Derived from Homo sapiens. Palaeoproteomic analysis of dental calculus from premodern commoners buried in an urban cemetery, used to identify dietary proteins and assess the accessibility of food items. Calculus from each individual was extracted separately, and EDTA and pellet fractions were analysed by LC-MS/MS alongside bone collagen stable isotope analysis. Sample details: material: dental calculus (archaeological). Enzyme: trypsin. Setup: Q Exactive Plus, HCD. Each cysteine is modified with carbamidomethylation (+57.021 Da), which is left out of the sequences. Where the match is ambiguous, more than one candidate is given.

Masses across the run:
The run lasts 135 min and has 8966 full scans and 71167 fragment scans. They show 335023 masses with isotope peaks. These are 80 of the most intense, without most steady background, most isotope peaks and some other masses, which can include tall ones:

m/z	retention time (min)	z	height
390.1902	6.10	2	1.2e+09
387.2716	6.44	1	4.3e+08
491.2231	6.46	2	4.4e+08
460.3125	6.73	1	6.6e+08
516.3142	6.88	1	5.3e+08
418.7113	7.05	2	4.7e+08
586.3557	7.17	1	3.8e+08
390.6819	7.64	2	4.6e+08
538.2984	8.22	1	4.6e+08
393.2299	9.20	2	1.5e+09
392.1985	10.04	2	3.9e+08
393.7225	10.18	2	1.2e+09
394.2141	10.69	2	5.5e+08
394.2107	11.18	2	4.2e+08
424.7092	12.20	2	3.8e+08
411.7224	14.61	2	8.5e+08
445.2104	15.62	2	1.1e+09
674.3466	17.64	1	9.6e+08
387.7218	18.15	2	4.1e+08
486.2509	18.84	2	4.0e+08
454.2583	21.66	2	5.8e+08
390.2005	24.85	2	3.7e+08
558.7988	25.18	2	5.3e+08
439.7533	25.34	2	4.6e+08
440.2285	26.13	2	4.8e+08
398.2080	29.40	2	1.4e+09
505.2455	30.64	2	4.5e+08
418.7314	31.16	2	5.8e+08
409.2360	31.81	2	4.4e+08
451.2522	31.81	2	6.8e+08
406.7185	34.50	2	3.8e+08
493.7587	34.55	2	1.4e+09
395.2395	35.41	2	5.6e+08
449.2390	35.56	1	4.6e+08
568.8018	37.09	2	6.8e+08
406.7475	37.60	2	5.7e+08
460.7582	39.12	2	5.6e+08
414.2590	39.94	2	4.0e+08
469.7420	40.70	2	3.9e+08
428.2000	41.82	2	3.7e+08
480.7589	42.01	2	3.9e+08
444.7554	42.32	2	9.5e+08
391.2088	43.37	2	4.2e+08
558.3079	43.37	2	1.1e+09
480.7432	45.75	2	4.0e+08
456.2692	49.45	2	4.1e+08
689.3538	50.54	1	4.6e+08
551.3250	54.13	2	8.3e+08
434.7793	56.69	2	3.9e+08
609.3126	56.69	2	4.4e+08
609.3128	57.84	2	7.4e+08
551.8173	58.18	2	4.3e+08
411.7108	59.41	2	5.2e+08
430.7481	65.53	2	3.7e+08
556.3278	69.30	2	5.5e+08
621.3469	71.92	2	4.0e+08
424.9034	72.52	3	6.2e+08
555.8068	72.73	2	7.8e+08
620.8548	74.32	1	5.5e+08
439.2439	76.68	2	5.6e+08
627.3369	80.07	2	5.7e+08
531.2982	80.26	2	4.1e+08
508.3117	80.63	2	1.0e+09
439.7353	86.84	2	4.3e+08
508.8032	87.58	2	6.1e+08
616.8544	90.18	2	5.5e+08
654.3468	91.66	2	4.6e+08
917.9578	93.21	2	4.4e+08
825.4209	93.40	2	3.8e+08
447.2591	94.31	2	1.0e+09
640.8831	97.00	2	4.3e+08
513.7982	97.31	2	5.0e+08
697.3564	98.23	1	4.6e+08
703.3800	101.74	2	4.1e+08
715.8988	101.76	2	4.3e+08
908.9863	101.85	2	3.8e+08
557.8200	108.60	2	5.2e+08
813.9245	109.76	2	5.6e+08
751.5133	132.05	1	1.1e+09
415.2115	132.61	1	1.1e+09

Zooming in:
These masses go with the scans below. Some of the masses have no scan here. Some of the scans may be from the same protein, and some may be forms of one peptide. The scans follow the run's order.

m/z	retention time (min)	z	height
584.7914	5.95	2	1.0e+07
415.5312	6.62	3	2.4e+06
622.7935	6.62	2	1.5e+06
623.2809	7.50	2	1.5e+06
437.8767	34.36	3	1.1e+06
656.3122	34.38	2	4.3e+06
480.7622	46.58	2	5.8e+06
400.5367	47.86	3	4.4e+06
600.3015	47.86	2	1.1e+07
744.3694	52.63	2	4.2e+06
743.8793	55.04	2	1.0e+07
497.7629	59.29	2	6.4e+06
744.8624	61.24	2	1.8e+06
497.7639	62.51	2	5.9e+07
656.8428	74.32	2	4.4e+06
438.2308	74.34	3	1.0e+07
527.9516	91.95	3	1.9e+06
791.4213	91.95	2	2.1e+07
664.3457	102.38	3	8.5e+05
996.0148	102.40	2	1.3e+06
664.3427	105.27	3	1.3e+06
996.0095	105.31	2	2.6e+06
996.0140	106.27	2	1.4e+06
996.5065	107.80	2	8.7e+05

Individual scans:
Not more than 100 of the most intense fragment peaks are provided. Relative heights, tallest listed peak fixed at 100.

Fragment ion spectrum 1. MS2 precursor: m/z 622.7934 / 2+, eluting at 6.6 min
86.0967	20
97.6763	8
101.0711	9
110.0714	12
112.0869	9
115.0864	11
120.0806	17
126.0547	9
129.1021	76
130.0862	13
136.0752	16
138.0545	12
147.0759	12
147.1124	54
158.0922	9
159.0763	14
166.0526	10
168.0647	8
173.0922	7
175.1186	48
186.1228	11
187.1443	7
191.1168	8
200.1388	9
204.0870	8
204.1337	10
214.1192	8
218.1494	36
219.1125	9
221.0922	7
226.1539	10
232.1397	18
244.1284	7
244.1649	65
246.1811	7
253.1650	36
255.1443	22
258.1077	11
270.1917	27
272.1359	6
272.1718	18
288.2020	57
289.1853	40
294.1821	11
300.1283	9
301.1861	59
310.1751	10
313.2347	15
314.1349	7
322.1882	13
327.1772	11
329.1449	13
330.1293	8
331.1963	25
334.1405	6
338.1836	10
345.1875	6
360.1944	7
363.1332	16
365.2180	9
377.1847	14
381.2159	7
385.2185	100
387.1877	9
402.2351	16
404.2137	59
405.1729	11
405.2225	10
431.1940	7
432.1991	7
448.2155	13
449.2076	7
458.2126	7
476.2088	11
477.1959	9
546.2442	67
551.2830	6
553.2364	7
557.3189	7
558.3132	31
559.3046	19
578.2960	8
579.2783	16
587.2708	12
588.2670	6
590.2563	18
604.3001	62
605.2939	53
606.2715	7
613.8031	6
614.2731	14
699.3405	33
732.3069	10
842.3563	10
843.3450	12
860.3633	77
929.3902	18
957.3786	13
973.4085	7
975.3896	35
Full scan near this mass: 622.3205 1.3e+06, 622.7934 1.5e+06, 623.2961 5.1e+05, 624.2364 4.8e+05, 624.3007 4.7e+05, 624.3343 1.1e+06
Hits:
1) IRN[Deamidated]QADNCPR | high
Source protein: Cartilage oligomeric matrix protein (COMP, P49747)
Peak assignments: 86.0967 (imm L/I); 101.0711 (imm Q); 112.0869 (imm R-NH3); 158.0922 (y1-NH3); 175.1186 (y1); 253.1650 (b2-NH3); 255.1443 (y2-NH3); 270.1917 (b2); 272.1718 (y2); 385.2185 (b3); 432.1991 (y3); 546.2442 (y4); 614.2731 (parent-NH3++); 699.3405 (b6); 732.3069 (y6); 842.3563 (y7-H2O); 843.3450 (y7-NH3); 860.3633 (y7); 957.3786 (y8-H2O); 973.4085 (b8); 975.3896 (y8)

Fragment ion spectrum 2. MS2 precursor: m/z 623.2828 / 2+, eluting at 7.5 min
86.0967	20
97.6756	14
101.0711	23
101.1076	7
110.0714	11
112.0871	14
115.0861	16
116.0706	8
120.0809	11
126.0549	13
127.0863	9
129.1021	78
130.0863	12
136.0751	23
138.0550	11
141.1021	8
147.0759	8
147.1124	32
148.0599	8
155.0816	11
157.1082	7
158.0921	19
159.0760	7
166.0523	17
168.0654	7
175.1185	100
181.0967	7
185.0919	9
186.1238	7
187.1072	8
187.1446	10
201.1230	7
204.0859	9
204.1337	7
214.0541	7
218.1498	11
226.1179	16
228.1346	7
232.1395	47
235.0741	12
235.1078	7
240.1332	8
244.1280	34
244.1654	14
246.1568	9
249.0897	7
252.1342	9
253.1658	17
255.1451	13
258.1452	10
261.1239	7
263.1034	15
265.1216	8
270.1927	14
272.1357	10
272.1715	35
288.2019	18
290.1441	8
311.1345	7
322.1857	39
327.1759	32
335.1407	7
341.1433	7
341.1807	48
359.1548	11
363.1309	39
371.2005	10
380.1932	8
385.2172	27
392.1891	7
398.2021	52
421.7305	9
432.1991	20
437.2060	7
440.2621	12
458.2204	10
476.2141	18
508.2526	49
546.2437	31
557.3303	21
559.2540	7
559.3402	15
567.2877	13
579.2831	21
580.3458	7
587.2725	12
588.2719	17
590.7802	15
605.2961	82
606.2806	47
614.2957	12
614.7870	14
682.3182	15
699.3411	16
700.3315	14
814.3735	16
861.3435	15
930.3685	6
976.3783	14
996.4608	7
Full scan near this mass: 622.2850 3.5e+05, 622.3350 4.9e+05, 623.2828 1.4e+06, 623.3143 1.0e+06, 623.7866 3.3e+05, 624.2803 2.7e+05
Relative to scan 1, the neutral mass is about 0.98 Da heavier. The peaks in common include that scan's b2, b3, y1, y2, y3 and y4. Shifted by that mass: that scan's b6 to 700.3315, y7 to 861.3435, y8 to 976.3783.
Hits:
1) IRN[Deamidated]Q[Deamidated]ADNCPR | medium
2) IRN[Deamidated]QADN[Deamidated]CPR | very low
Too few site-determining ions to place the modification firmly.
Source protein: Cartilage oligomeric matrix protein (COMP, P49747)
Peak assignments for the leading candidate: 86.0967 (imm L/I); 112.0871 (imm R-NH3); 157.1082 (y1-H2O); 158.0921 (y1-NH3); 175.1185 (y1); 253.1658 (b2-NH3); 255.1451 (y2-NH3); 270.1927 (b2); 272.1715 (y2); 385.2172 (b3); 432.1991 (y3); 546.2437 (y4); 567.2877 (b5-H2O); 682.3182 (b6-H2O); 700.3315 (b6); 814.3735 (b7); 861.3435 (y7); 976.3783 (y8)

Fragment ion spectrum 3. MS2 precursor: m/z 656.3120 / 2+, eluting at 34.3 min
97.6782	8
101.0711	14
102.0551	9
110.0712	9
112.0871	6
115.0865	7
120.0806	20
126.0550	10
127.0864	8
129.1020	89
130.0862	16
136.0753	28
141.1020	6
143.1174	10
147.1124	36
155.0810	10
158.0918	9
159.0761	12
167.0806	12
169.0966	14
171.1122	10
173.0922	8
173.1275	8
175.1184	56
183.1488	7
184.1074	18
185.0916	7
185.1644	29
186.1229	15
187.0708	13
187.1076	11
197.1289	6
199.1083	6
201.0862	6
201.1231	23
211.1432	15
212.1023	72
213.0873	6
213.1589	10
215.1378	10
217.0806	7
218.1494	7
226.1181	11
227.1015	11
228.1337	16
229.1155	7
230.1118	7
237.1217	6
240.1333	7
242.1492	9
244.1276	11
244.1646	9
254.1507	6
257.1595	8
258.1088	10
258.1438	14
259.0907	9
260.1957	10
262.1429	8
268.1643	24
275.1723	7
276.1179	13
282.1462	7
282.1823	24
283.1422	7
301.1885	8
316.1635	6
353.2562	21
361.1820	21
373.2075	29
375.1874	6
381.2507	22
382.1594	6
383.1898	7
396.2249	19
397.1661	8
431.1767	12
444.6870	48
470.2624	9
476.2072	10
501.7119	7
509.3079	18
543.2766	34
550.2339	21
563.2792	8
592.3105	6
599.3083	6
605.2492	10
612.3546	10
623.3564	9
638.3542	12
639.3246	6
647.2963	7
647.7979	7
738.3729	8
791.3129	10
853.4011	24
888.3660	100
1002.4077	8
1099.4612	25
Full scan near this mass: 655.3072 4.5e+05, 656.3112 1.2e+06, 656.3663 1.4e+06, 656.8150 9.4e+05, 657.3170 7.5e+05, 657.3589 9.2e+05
Hits:
1) LVPNPGQ[Deamidated]EDADR | fairly high
Source protein: Cartilage oligomeric matrix protein (COMP, P49747)
Peak assignments: 102.0551 (imm E); 112.0871 (imm R-NH3); 158.0918 (y1-NH3); 175.1184 (y1); 185.1644 (a2); 213.1589 (b2); 361.1820 (y3); 444.6870 (y8++); 476.2072 (y4); 501.7119 (y9++); 550.2339 (y10++); 605.2492 (y5); 647.7979 (parent-NH3++); 791.3129 (y7); 888.3660 (y8); 1002.4077 (y9); 1099.4612 (y10)

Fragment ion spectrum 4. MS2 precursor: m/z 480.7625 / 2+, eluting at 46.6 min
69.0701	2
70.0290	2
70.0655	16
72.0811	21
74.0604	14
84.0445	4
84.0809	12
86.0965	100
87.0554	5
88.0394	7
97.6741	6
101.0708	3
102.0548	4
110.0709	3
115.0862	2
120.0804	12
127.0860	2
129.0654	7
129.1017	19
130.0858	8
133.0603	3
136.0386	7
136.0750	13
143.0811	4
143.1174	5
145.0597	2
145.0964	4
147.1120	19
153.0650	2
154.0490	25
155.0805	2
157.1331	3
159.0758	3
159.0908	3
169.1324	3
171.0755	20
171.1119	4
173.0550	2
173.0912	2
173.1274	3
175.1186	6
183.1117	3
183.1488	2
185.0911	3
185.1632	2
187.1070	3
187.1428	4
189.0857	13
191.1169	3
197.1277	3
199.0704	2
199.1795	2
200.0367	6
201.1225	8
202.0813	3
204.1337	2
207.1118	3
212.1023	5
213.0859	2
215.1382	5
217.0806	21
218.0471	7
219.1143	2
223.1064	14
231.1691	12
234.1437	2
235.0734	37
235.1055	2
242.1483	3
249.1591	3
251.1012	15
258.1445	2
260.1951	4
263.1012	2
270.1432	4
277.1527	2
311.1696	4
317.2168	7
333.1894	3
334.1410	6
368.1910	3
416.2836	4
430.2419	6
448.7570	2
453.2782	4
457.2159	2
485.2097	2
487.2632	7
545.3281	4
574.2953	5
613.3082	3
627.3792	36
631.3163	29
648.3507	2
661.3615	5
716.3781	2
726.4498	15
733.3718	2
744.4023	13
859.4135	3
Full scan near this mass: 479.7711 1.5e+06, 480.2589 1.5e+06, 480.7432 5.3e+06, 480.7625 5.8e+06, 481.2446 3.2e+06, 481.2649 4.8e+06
Hits:
1) SM[Oxidation]VPNVGLK | high
Source protein: Bactericidal permeability-increasing protein (BPI, P17213)
Peak assignments: 70.0655 (imm P); 72.0811 (imm V); 84.0809 (imm K-NH3); 86.0965 (imm L/I); 87.0554 (imm N); 129.1017 (y1-H2O); 130.0858 (y1-NH3); 147.1120 (y1); 171.0755 (b2-CH4SO); 235.0734 (b2); 260.1951 (y2); 270.1432 (b3-CH4SO); 311.1696 (VPN internal); 317.2168 (y3); 334.1410 (b3); 368.1910 (PNVG internal); 416.2836 (y4); 627.3792 (y6); 726.4498 (y7)

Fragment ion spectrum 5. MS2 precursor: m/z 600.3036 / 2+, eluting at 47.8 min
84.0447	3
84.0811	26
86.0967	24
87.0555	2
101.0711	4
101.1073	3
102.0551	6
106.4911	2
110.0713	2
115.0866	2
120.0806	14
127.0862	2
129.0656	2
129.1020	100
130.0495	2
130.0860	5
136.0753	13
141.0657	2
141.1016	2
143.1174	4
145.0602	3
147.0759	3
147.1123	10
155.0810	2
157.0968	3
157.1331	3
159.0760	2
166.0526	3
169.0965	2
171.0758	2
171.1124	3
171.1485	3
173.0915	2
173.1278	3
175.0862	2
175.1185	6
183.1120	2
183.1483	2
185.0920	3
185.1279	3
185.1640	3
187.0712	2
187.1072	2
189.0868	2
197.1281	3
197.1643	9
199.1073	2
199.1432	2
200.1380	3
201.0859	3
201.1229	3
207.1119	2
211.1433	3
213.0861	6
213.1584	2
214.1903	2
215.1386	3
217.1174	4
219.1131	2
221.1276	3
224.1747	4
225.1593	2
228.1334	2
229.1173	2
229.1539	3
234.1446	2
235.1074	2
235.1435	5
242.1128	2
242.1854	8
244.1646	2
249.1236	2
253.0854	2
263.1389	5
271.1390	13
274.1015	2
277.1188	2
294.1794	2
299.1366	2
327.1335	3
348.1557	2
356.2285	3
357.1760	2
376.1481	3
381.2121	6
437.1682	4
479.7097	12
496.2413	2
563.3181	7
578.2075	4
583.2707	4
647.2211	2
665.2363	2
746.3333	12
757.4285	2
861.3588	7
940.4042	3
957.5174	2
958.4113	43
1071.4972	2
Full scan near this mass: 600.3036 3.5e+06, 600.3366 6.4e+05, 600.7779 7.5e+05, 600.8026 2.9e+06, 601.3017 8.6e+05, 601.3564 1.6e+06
Hits:
1) KIPDYSDSFK | high
Source protein: Bactericidal permeability-increasing protein (BPI, P17213)
Peak assignments: 84.0811 (imm K-NH3); 86.0967 (imm L/I); 101.1073 (a1); 120.0806 (imm F); 129.1020 (y1-H2O); 130.0860 (y1-NH3); 136.0753 (imm Y); 147.1123 (y1); 214.1903 (a2); 224.1747 (b2-H2O); 225.1593 (b2-NH3); 242.1854 (b2); 294.1794 (y2); 376.1481 (PDY internal); 381.2121 (y3); 437.1682 (SDSF internal); 479.7097 (y8++); 496.2413 (y4); 578.2075 (PDYSD internal); 583.2707 (y5); 665.2363 (PDYSDS internal); 746.3333 (y6); 861.3588 (y7); 940.4042 (y8-H2O); 958.4113 (y8); 1071.4972 (y9)

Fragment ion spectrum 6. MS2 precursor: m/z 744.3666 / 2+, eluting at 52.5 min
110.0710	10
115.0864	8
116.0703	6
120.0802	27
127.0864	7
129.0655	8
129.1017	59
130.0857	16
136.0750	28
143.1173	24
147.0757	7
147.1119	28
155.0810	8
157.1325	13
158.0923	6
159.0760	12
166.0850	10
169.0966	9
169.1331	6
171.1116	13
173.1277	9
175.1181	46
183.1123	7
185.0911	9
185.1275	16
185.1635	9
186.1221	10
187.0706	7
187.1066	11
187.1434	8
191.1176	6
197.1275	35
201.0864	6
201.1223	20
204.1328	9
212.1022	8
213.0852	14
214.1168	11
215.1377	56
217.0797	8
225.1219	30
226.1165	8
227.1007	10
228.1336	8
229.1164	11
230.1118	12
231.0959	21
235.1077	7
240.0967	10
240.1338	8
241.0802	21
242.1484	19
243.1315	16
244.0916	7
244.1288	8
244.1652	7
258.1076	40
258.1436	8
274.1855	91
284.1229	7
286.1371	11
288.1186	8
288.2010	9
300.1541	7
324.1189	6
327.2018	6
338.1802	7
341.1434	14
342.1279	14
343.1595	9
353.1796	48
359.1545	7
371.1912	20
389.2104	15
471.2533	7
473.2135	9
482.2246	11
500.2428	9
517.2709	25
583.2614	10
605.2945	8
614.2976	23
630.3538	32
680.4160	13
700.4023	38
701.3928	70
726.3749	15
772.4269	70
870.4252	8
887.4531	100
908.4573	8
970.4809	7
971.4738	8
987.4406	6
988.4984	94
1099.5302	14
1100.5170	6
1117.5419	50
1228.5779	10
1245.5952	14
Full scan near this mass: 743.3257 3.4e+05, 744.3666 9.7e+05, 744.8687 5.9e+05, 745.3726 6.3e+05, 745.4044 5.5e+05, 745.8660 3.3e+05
Hits:
1) ELQETN[Deamidated]AALQDVR | high
Source protein: Cartilage oligomeric matrix protein (COMP, P49747)
Peak assignments: 157.1325 (AL-CO internal); 158.0923 (y1-NH3); 159.0760 (N[Deamidated]A-CO internal); 175.1181 (y1); 185.1275 (AL internal); 187.0706 (N[Deamidated]A internal); 213.0852 (ET-H2O internal); 215.1377 (a2); 217.0797 (TN[Deamidated] internal); 225.1219 (b2-H2O); 230.1118 (QE-CO internal); 231.0959 (ET internal); 240.0967 (QE-H2O internal); 242.1484 (LQ internal); 243.1315 (b2); 244.0916 (QD internal); 258.1076 (QE internal); 274.1855 (y2); 288.1186 (TN[Deamidated]A internal); 341.1434 (QET-H2O internal); 343.1595 (QDV internal); 353.1796 (b3-H2O); 359.1545 (QET internal); 371.1912 (b3); 389.2104 (y3); 482.2246 (b4-H2O); 500.2428 (y4-NH3); 517.2709 (y4); 583.2614 (b5-H2O); 614.2976 (y11-H2O++); 630.3538 (y5); 701.3928 (y6); 772.4269 (y7); 870.4252 (y8-NH3); 887.4531 (y8); 970.4809 (y9-H2O); 971.4738 (b9); 988.4984 (y9); 1099.5302 (b10); 1100.5170 (y10-NH3); 1117.5419 (y10); 1228.5779 (y11-NH3); 1245.5952 (y11)

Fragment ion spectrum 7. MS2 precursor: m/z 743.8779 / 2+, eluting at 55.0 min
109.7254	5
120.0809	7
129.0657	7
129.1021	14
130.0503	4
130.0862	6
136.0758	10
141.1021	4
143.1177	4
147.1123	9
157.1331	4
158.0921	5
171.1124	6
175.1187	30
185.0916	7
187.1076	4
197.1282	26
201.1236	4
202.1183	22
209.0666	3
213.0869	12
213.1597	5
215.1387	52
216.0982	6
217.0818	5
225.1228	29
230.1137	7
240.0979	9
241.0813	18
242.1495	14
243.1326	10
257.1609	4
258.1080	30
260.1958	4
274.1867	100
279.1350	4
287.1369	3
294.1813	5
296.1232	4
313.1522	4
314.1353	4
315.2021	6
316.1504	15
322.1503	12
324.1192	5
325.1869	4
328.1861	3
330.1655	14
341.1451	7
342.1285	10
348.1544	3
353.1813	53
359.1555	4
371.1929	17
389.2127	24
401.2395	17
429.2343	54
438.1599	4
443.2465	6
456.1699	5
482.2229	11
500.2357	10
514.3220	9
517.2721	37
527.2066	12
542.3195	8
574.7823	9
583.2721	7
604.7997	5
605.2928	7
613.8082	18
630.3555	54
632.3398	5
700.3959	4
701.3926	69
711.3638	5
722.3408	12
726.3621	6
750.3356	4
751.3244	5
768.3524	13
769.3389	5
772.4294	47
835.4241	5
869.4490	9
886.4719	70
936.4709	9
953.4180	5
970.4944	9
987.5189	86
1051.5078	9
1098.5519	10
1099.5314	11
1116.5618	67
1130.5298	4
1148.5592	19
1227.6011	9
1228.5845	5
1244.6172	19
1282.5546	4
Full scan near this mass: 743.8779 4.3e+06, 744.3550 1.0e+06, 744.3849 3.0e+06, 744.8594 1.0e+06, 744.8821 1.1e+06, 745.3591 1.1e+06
Compared with scan 6, this peptide measures about 0.98 Da lighter. Shared peaks include scan 6's b3, y1, y2, y3, y4, y5, y6 and y7. Shifted by that mass: scan 6's y8 to 886.4719, y9 to 987.5189, y10 to 1116.5618, y11 to 1244.6172.
Hits:
1) ELQETNAALQDVR | high
Source protein: Cartilage oligomeric matrix protein (COMP, P49747)
Peak assignments: 158.0921 (y1-NH3); 175.1187 (y1); 215.1387 (a2); 216.0982 (TN internal); 225.1228 (b2-H2O); 230.1137 (QE-CO internal); 240.0979 (QE-H2O internal); 242.1495 (LQ internal); 243.1326 (b2); 257.1609 (y2-NH3); 258.1080 (QE internal); 274.1867 (y2); 287.1369 (TNA internal); 341.1451 (QET-H2O internal); 353.1813 (b3-H2O); 359.1555 (QET internal); 371.1929 (b3); 389.2127 (y3); 482.2229 (b4-H2O); 500.2357 (b4); 517.2721 (y4); 583.2721 (b5-H2O); 613.8082 (y11-H2O++); 630.3555 (y5); 701.3926 (y6); 768.3524 (b7-H2O); 769.3389 (b7-NH3); 772.4294 (y7); 869.4490 (y8-NH3); 886.4719 (y8); 987.5189 (y9); 1099.5314 (y10-NH3); 1116.5618 (y10); 1227.6011 (y11-NH3); 1244.6172 (y11)

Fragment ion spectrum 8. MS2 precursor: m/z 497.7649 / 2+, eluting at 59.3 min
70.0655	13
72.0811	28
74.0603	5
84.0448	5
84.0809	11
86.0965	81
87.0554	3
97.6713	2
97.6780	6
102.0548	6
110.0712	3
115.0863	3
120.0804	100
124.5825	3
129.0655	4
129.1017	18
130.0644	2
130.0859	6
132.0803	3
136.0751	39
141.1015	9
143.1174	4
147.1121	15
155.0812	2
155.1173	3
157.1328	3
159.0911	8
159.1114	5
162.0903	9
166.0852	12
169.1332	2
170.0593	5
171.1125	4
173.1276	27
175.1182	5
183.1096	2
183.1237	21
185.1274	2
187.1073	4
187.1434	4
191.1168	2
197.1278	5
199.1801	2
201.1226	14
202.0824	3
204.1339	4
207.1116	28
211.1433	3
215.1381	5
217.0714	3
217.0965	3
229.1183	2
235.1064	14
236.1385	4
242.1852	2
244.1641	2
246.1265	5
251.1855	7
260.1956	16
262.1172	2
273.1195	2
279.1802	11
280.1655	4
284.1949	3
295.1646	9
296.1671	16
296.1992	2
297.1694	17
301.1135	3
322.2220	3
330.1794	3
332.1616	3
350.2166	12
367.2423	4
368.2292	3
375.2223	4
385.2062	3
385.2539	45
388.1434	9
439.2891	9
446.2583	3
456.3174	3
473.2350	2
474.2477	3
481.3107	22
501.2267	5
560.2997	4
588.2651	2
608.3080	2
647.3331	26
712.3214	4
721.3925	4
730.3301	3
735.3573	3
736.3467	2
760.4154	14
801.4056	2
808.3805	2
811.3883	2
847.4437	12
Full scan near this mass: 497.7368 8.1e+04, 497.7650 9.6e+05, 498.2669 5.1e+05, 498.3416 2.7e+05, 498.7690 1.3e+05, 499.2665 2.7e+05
Hits:
1) FSISNAN[Deamidated]IK | high
Source protein: Bactericidal permeability-increasing protein (BPI, P17213)
Peak assignments: 84.0809 (imm K-NH3); 86.0965 (imm L/I); 87.0554 (imm N); 120.0804 (imm F); 129.1017 (y1-H2O); 130.0859 (y1-NH3); 147.1121 (y1); 207.1116 (a2); 217.0965 (b2-H2O); 235.1064 (b2); 242.1852 (y2-H2O); 260.1956 (y2); 273.1195 (SNA internal); 301.1135 (NAN[Deamidated] internal); 330.1794 (b3-H2O); 375.2223 (y3); 388.1434 (SNAN[Deamidated] internal); 446.2583 (y4); 560.2997 (y5); 647.3331 (y6); 760.4154 (y7); 847.4437 (y8)

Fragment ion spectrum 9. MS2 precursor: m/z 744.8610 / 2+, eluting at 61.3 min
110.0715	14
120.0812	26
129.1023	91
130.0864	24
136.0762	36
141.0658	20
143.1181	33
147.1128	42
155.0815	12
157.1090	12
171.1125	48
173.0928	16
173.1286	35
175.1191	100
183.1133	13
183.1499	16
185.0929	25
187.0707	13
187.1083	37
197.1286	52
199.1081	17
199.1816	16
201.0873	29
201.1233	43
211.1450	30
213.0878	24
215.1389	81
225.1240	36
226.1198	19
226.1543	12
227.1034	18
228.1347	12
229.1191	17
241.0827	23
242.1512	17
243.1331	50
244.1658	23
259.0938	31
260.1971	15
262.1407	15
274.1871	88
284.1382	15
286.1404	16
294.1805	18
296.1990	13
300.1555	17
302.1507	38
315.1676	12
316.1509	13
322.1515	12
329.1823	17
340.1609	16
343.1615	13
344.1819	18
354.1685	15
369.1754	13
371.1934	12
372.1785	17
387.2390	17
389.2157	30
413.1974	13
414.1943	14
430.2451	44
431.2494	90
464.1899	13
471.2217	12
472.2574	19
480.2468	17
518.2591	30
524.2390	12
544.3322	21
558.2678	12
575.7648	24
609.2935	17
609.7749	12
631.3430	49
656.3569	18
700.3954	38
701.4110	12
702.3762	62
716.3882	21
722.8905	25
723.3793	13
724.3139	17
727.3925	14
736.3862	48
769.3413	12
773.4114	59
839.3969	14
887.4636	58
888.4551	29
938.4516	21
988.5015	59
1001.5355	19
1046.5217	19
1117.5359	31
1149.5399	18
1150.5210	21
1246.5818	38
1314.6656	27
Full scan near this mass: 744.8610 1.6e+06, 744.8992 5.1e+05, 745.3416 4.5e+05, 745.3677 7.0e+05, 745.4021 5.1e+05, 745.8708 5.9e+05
Relative to scan 6, this peptide measures about 0.99 Da heavier. The peaks in common include that scan's b2, y1, y2, y3, y8, y9 and y10. Moved by the same mass: that scan's b3 to 372.1785, y4 to 518.2591, y5 to 631.3430, y6 to 702.3762, y7 to 773.4114.
Hits:
1) ELQ[Deamidated]ETNAALQ[Deamidated]DVR | high
Source protein: Cartilage oligomeric matrix protein (COMP, P49747)
Peak assignments: 157.1090 (y1-H2O); 175.1191 (y1); 215.1389 (a2); 225.1240 (b2-H2O); 243.1331 (b2); 274.1871 (y2); 344.1819 (a3); 354.1685 (b3-H2O); 372.1785 (b3); 389.2157 (y3); 518.2591 (y4); 631.3430 (y5); 702.3762 (y6); 769.3413 (b7-H2O); 773.4114 (y7); 887.4636 (y8); 988.5015 (y9); 1117.5359 (y10); 1246.5818 (y11)

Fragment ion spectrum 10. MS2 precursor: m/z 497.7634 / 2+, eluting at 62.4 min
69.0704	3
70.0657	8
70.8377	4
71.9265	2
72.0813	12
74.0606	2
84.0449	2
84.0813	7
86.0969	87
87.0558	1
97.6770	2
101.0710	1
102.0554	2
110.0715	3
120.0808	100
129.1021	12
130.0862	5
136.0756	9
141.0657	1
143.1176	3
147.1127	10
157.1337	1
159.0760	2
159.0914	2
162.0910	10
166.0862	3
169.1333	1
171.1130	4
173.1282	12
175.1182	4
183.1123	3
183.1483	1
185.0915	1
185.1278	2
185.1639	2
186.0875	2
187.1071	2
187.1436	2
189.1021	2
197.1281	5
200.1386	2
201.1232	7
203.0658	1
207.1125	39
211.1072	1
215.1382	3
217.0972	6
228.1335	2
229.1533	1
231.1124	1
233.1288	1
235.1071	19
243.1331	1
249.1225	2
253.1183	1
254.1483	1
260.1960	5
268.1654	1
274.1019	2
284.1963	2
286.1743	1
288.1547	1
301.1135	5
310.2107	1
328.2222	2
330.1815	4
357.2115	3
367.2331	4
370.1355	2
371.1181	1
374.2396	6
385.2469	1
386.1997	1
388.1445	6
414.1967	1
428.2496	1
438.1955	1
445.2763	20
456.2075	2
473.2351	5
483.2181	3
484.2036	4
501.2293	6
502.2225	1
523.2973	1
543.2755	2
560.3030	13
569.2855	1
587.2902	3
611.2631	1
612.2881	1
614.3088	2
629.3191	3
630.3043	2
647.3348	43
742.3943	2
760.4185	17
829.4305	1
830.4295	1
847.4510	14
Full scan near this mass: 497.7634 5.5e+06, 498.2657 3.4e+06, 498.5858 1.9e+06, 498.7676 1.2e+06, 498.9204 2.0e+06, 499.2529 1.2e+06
The same precursor as scan 8, but 3 min later. A modification may sit on another residue here, which would move the fragments between the two sites. Recurring here: that scan's b2, y1, y2, y5, y6, y7 and y8.
Hits:
1) FSISN[Deamidated]ANIK | high
Source protein: Bactericidal permeability-increasing protein (BPI, P17213)
Peak assignments: 84.0813 (imm K-NH3); 86.0969 (imm L/I); 87.0558 (imm N); 120.0808 (imm F); 129.1021 (y1-H2O); 130.0862 (y1-NH3); 147.1127 (y1); 173.1282 (SI-CO internal); 183.1123 (SI-H2O internal); 186.0875 (AN internal); 200.1386 (NI-CO internal); 201.1232 (SI internal); 203.0658 (SN[Deamidated] internal); 207.1125 (a2); 217.0972 (b2-H2O); 228.1335 (NI internal); 235.1071 (b2); 260.1960 (y2); 274.1019 (SN[Deamidated]A internal); 288.1547 (SIS internal); 301.1135 (N[Deamidated]AN internal); 330.1815 (b3-H2O); 357.2115 (y3-NH3); 374.2396 (y3); 388.1445 (SN[Deamidated]AN internal); 414.1967 (N[Deamidated]ANI internal); 428.2496 (y4-NH3); 445.2763 (y4); 543.2755 (y5-NH3); 560.3030 (y5); 629.3191 (y6-H2O); 630.3043 (y6-NH3); 647.3348 (y6); 760.4185 (y7); 830.4295 (y8-NH3); 847.4510 (y8)

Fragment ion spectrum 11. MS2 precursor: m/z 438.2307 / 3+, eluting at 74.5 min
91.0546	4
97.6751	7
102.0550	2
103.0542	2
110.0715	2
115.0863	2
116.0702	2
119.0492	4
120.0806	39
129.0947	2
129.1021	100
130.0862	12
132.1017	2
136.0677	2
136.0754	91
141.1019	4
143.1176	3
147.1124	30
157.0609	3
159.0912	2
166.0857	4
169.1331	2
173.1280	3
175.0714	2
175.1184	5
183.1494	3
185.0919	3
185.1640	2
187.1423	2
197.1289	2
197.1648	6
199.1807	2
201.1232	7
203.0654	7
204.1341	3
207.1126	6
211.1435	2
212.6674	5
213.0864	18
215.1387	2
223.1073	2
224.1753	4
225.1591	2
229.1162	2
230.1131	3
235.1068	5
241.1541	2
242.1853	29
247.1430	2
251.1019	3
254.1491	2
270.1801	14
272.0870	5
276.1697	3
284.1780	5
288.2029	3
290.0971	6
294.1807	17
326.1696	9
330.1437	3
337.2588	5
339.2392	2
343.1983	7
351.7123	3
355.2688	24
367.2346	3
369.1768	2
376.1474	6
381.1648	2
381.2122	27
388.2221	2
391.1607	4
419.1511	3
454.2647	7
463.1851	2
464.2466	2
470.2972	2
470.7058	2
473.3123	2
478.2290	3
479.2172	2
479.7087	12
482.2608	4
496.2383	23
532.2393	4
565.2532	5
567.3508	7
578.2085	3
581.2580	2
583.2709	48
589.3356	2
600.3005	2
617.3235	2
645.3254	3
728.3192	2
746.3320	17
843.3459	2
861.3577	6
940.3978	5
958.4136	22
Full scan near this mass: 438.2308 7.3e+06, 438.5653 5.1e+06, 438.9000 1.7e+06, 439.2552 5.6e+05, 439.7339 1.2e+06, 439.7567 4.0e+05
Against scan 5, the neutral mass is about 113.08 Da heavier. Shared peaks include scan 5's y2, y3, y4, y5, y6, y7, y8 and y8++. Moved by the same mass: that scan's b2 to 355.2688 (b3 here).
Hits:
1) IKIPDYSDSFK | high
Source protein: Bactericidal permeability-increasing protein (BPI, P17213)
Peak assignments: 120.0806 (imm F); 129.1021 (y1-H2O); 130.0862 (y1-NH3); 136.0754 (imm Y); 147.1124 (y1); 169.1331 (b3-H2O++); 175.0714 (SD-CO internal); 183.1494 (IP-CO internal); 185.0919 (PD-CO internal); 203.0654 (SD internal); 207.1126 (SF-CO internal); 211.1435 (IP internal); 213.0864 (PD internal); 223.1073 (YS-CO internal); 224.1753 (b2-H2O); 225.1591 (b2-NH3); 235.1068 (SF internal); 242.1853 (b2); 251.1019 (YS internal); 272.0870 (SDS-H2O internal); 276.1697 (y2-H2O); 284.1780 (b5++); 290.0971 (SDS internal); 294.1807 (y2); 326.1696 (IPD internal); 337.2588 (b3-H2O); 339.2392 (KIP internal); 355.2688 (b3); 376.1474 (PDY internal); 381.2122 (y3); 454.2647 (KIPD internal); 470.7058 (y8-H2O++); 478.2290 (y4-H2O); 479.2172 (y4-NH3); 479.7087 (y8++); 496.2383 (y4); 567.3508 (b5); 578.2085 (PDYSD internal); 583.2709 (y5); 600.3005 (y10++); 728.3192 (y6-H2O); 746.3320 (y6); 843.3459 (y7-H2O); 861.3577 (y7); 940.3978 (y8-H2O); 958.4136 (y8)

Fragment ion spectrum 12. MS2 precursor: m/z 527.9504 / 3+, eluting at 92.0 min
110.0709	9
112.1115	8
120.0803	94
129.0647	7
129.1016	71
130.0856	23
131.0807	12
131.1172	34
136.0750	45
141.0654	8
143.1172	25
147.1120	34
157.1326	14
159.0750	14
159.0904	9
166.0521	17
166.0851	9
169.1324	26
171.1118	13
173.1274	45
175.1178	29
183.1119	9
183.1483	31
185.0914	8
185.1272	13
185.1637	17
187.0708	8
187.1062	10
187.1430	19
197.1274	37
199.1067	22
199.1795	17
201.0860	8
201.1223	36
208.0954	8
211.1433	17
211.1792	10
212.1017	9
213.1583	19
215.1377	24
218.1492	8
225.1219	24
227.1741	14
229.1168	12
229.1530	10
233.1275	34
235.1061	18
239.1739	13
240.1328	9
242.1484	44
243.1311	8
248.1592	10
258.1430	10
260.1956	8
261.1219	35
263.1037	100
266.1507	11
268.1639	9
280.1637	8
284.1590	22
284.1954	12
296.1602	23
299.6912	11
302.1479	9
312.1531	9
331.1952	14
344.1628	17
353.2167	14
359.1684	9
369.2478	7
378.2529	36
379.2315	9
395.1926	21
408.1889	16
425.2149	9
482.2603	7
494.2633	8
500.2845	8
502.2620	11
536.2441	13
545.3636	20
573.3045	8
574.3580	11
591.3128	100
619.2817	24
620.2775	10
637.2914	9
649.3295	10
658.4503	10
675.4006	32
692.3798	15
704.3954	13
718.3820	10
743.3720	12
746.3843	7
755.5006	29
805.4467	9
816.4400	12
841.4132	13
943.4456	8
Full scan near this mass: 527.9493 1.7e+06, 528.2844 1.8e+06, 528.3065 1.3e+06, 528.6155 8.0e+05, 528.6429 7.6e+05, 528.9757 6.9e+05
Hits:
1) LQPYFQTLPVM[Oxidation]TK | high
Source protein: Bactericidal permeability-increasing protein (BPI, P17213)
Peak assignments: 120.0803 (imm F); 129.1016 (y1-H2O); 130.0856 (y1-NH3); 136.0750 (imm Y); 147.1120 (y1); 225.1219 (b2-NH3); 242.1484 (b2); 248.1592 (y2); 296.1602 (y5++); 331.1952 (y3-CH4SO); 344.1628 (PVM[Oxidation] internal); 395.1926 (y3); 408.1889 (PYF internal); 494.2633 (y4); 502.2620 (b4); 536.2441 (QPYF internal); 573.3045 (y5-H2O); 591.3128 (y5); 637.2914 (PYFQT internal); 649.3295 (b5); 704.3954 (y6); 805.4467 (y7)

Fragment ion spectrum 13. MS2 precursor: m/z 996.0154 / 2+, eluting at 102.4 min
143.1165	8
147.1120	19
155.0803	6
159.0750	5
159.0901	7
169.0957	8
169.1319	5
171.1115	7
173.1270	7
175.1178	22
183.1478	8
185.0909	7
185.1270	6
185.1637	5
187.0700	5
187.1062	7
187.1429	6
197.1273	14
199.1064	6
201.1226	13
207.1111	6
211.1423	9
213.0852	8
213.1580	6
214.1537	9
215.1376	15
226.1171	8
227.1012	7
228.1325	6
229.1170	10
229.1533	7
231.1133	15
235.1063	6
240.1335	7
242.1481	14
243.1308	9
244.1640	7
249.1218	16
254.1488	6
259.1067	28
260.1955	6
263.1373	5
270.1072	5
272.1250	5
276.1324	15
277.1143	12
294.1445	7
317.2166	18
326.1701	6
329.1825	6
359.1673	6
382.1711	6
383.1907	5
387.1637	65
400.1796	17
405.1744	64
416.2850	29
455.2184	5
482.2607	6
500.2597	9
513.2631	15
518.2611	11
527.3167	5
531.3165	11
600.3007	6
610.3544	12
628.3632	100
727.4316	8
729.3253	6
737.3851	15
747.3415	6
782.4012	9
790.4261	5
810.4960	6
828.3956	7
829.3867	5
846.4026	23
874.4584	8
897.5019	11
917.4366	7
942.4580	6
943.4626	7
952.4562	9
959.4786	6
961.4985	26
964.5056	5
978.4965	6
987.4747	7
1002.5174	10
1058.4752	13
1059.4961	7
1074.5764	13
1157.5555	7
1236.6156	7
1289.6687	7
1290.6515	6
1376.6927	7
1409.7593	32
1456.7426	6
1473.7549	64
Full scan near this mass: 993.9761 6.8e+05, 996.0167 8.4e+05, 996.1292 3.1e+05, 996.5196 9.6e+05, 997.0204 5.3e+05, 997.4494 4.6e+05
Against scan 4, this peptide measures about 1030.51 Da heavier. Recurring here: that scan's y1, y2, y3 and y4.
Hits:
1) EFQLPSSQISM[Oxidation]VPN[Deamidated]VGLK | high
Source protein: Bactericidal permeability-increasing protein (BPI, P17213)
Peak assignments: 143.1165 (GL-CO internal); 147.1120 (y1); 169.1319 (VP-CO internal); 171.1115 (GL internal); 173.1270 (IS-CO internal); 183.1478 (LP-CO internal); 185.0909 (PS internal); 197.1273 (VP internal); 201.1226 (IS internal); 211.1423 (LP internal); 213.0852 (PN[Deamidated] internal); 214.1537 (QL-CO internal); 242.1481 (QL internal); 249.1218 (a2); 259.1067 (b2-H2O); 260.1955 (y2); 272.1250 (PSS internal); 276.1324 (FQ internal); 277.1143 (b2); 317.2166 (y3); 329.1825 (SQI internal); 387.1637 (b3-H2O); 400.1796 (PSSQ internal); 405.1744 (b3); 416.2850 (y4); 482.2607 (PN[Deamidated]VGL internal); 513.2631 (PSSQI internal); 518.2611 (b4); 531.3165 (y5); 628.3632 (y6); 727.4316 (y7); 737.3851 (y14++); 874.4584 (y8); 897.5019 (y9-CH4SO); 917.4366 (b8); 961.4985 (y9); 1074.5764 (y10); 1289.6687 (y12); 1376.6927 (y13); 1409.7593 (y14-CH4SO); 1473.7549 (y14)

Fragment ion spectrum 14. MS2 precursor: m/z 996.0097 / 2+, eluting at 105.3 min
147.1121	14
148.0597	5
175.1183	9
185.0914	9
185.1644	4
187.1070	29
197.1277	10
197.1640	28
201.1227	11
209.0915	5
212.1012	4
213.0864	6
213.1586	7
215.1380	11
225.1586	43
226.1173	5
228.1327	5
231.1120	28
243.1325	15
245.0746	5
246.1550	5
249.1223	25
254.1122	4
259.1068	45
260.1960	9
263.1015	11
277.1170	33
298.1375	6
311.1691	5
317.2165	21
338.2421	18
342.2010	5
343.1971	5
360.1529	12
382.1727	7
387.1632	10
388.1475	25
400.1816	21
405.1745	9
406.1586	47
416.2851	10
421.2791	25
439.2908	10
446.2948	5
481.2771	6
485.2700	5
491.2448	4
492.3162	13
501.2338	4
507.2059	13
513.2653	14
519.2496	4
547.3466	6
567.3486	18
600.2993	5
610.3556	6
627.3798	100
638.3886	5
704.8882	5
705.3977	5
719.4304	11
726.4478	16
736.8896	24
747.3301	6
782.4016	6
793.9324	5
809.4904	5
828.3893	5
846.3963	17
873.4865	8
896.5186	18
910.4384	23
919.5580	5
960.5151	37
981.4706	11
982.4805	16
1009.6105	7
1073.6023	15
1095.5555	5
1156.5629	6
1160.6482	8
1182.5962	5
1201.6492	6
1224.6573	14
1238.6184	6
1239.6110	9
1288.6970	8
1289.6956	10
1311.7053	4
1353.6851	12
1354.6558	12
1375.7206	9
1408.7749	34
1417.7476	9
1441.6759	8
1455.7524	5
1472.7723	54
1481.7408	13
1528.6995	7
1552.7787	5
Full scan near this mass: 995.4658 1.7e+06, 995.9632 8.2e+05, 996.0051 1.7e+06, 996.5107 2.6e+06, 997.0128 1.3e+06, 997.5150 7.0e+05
Same precursor as scan 13, but 3 min later. A modification may sit on another residue here, which would move the fragments between the two sites. Shared peaks include scan 13's b2, y1, y2, y3 and y4.
Hits:
1) EFQ[Deamidated]LPSSQISM[Oxidation]VPNVGLK | high
Source protein: Bactericidal permeability-increasing protein (BPI, P17213)
Peak assignments: 147.1121 (y1); 249.1223 (a2); 259.1068 (b2-H2O); 260.1960 (y2); 277.1170 (b2); 311.1691 (VPN internal); 317.2165 (y3); 388.1475 (b3-H2O); 400.1816 (PSSQ internal); 406.1586 (b3); 416.2851 (y4); 481.2771 (PNVGL internal); 501.2338 (b4-H2O); 513.2653 (PSSQI internal); 600.2993 (PSSQIS internal); 610.3556 (y6-NH3); 627.3798 (y6); 704.8882 (y14-CH4SO++); 726.4478 (y7); 736.8896 (y14++); 809.4904 (y8-CH4SO); 873.4865 (y8); 896.5186 (y9-CH4SO); 960.5151 (y9); 1073.6023 (y10); 1201.6492 (y11); 1288.6970 (y12); 1289.6956 (y12 M+1); 1375.7206 (y13); 1408.7749 (y14-CH4SO); 1455.7524 (y14-NH3); 1472.7723 (y14)

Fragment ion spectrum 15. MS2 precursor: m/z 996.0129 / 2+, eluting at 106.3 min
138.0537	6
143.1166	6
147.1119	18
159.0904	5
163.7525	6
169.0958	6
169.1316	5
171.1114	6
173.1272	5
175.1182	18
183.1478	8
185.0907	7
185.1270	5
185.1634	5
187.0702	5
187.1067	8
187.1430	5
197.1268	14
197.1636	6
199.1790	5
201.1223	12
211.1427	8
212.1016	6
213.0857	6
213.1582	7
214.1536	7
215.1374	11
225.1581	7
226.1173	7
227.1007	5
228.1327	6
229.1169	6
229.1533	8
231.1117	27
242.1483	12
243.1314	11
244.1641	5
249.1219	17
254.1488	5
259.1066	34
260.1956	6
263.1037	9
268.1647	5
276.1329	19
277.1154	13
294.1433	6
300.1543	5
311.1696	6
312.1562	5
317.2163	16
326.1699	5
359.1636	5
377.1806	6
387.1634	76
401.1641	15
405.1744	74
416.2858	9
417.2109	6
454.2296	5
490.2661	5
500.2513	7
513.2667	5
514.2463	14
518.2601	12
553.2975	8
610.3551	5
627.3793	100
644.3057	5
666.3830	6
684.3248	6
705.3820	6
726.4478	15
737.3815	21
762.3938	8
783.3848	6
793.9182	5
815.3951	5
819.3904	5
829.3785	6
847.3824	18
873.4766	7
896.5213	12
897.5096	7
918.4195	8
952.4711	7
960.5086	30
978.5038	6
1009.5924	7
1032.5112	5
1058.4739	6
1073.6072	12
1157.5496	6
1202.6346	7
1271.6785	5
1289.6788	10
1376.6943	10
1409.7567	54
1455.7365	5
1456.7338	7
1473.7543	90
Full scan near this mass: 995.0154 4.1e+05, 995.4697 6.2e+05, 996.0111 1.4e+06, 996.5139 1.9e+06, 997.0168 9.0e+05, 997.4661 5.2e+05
Same precursor as scan 13, but 4 min later. A modification may sit on another residue here, which would move the fragments between the two sites. Recurring here: scan 13's y1, y2, y3, y4, y12, y13, y14 and y14++.
Hits:
1) EFQLPSSQ[Deamidated]ISM[Oxidation]VPNVGLK | high
Source protein: Bactericidal permeability-increasing protein (BPI, P17213)
Peak assignments: 143.1166 (GL-CO internal); 147.1119 (y1); 169.1316 (VP-CO internal); 171.1114 (GL internal); 173.1272 (IS-CO internal); 183.1478 (LP-CO internal); 185.0907 (PS internal); 197.1268 (VP internal); 201.1223 (IS internal); 211.1427 (LP internal); 212.1016 (PN internal); 214.1536 (QL-CO internal); 215.1374 (Q[Deamidated]I-CO internal); 242.1483 (QL internal); 243.1314 (Q[Deamidated]I internal); 249.1219 (a2); 259.1066 (b2-H2O); 260.1956 (y2); 276.1329 (FQ internal); 277.1154 (b2); 311.1696 (VPN internal); 317.2163 (y3); 377.1806 (a3); 387.1634 (b3-H2O); 401.1641 (PSSQ[Deamidated] internal); 405.1744 (b3); 416.2858 (y4); 490.2661 (a4); 500.2513 (b4-H2O); 514.2463 (PSSQ[Deamidated]I internal); 518.2601 (b4); 610.3551 (y6-NH3); 627.3793 (y6); 684.3248 (b6-H2O); 705.3820 (y14-CH4SO++); 726.4478 (y7); 737.3815 (y14++); 793.9182 (y15++); 873.4766 (y8); 896.5213 (y9-CH4SO); 918.4195 (b8); 960.5086 (y9); 1009.5924 (y10-CH4SO); 1073.6072 (y10); 1202.6346 (y11); 1271.6785 (y12-H2O); 1289.6788 (y12); 1376.6943 (y13); 1409.7567 (y14-CH4SO); 1455.7365 (y14-H2O); 1456.7338 (y14-NH3); 1473.7543 (y14)

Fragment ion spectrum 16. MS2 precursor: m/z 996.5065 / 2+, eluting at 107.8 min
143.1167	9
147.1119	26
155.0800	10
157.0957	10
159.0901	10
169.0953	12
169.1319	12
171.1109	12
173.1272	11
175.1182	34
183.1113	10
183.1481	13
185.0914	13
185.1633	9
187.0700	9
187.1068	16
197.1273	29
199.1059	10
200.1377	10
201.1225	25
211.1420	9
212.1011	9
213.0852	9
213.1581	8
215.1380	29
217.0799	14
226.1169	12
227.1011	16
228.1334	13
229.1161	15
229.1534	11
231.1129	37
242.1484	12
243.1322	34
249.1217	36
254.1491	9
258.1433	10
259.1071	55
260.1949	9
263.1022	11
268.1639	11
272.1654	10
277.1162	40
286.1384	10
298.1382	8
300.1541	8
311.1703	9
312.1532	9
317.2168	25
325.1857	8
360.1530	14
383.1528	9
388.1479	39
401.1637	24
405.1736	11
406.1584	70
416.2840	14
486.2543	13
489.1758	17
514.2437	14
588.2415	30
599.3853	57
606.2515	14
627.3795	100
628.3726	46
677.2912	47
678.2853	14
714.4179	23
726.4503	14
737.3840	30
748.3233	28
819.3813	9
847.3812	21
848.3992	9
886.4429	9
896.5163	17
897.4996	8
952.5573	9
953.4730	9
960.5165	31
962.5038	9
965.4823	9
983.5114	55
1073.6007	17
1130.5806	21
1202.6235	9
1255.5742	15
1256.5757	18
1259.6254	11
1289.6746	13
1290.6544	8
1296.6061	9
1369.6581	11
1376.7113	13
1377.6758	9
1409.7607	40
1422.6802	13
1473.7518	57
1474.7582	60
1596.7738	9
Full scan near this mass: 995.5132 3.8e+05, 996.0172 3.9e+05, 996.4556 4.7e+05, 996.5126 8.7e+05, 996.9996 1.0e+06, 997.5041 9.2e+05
Compared with scan 13, the neutral mass is about 0.98 Da heavier. The peaks in common include scan 13's y1, y2, y3, y4, y12, y13, y14 and y14++. Shifted by that mass: that scan's b3 to 406.1584.
Hits:
1) EFQ[Deamidated]LPSSQ[Deamidated]ISM[Oxidation]VPNVGLK | high
Source protein: Bactericidal permeability-increasing protein (BPI, P17213)
Peak assignments: 147.1119 (y1); 249.1217 (a2); 259.1071 (b2-H2O); 260.1949 (y2); 277.1162 (b2); 311.1703 (VPN internal); 317.2168 (y3); 388.1479 (b3-H2O); 401.1637 (PSSQ[Deamidated] internal); 406.1584 (b3); 416.2840 (y4); 627.3795 (y6); 726.4503 (y7); 737.3840 (y14++); 896.5163 (y9-CH4SO); 960.5165 (y9); 1073.6007 (y10); 1202.6235 (y11); 1289.6746 (y12); 1376.7113 (y13); 1409.7607 (y14-CH4SO); 1473.7518 (y14); 1474.7582 (y14 M+1)

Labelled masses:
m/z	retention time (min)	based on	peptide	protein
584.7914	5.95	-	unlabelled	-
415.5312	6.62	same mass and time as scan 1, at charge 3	IRN[Deamidated]QADNCPR	COMP
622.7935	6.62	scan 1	IRN[Deamidated]QADNCPR	COMP
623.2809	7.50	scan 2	IRN[Deamidated]Q[Deamidated]ADNCPR (site uncertain)	COMP
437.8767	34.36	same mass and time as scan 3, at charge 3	LVPNPGQ[Deamidated]EDADR	COMP
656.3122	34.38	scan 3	LVPNPGQ[Deamidated]EDADR	COMP
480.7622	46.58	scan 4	SM[Oxidation]VPNVGLK	BPI
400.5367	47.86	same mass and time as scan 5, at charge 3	KIPDYSDSFK	BPI
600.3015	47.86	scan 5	KIPDYSDSFK	BPI
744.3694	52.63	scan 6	ELQETN[Deamidated]AALQDVR	COMP
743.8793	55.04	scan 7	ELQETNAALQDVR	COMP
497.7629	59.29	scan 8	FSISNAN[Deamidated]IK	BPI
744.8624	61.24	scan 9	ELQ[Deamidated]ETNAALQ[Deamidated]DVR	COMP
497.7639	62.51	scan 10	FSISN[Deamidated]ANIK	BPI
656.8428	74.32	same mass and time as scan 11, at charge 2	IKIPDYSDSFK	BPI
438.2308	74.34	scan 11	IKIPDYSDSFK	BPI
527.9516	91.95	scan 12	LQPYFQTLPVM[Oxidation]TK	BPI
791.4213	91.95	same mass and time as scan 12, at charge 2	LQPYFQTLPVM[Oxidation]TK	BPI
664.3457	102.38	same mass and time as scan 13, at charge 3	EFQLPSSQISM[Oxidation]VPN[Deamidated]VGLK	BPI
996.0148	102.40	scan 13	EFQLPSSQISM[Oxidation]VPN[Deamidated]VGLK	BPI
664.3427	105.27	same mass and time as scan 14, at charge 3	EFQ[Deamidated]LPSSQISM[Oxidation]VPNVGLK	BPI
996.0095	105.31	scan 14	EFQ[Deamidated]LPSSQISM[Oxidation]VPNVGLK	BPI
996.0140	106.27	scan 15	EFQLPSSQ[Deamidated]ISM[Oxidation]VPNVGLK	BPI
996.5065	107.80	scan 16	EFQ[Deamidated]LPSSQ[Deamidated]ISM[Oxidation]VPNVGLK	BPI

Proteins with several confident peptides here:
- Scans 1, 2, 3, 6, 7 and 9: 3 peptides of Cartilage oligomeric matrix protein (COMP, P49747). These scans cover residues 37-49, 380-389 and 486-497 of its 757 residues.
- Scans 4, 5, 8, 10, 11, 12, 13, 14, 15 and 16: 6 peptides of Bactericidal permeability-increasing protein (BPI, P17213). These scans cover residues 63-73, 91-117 and 217-229 of its 487 residues.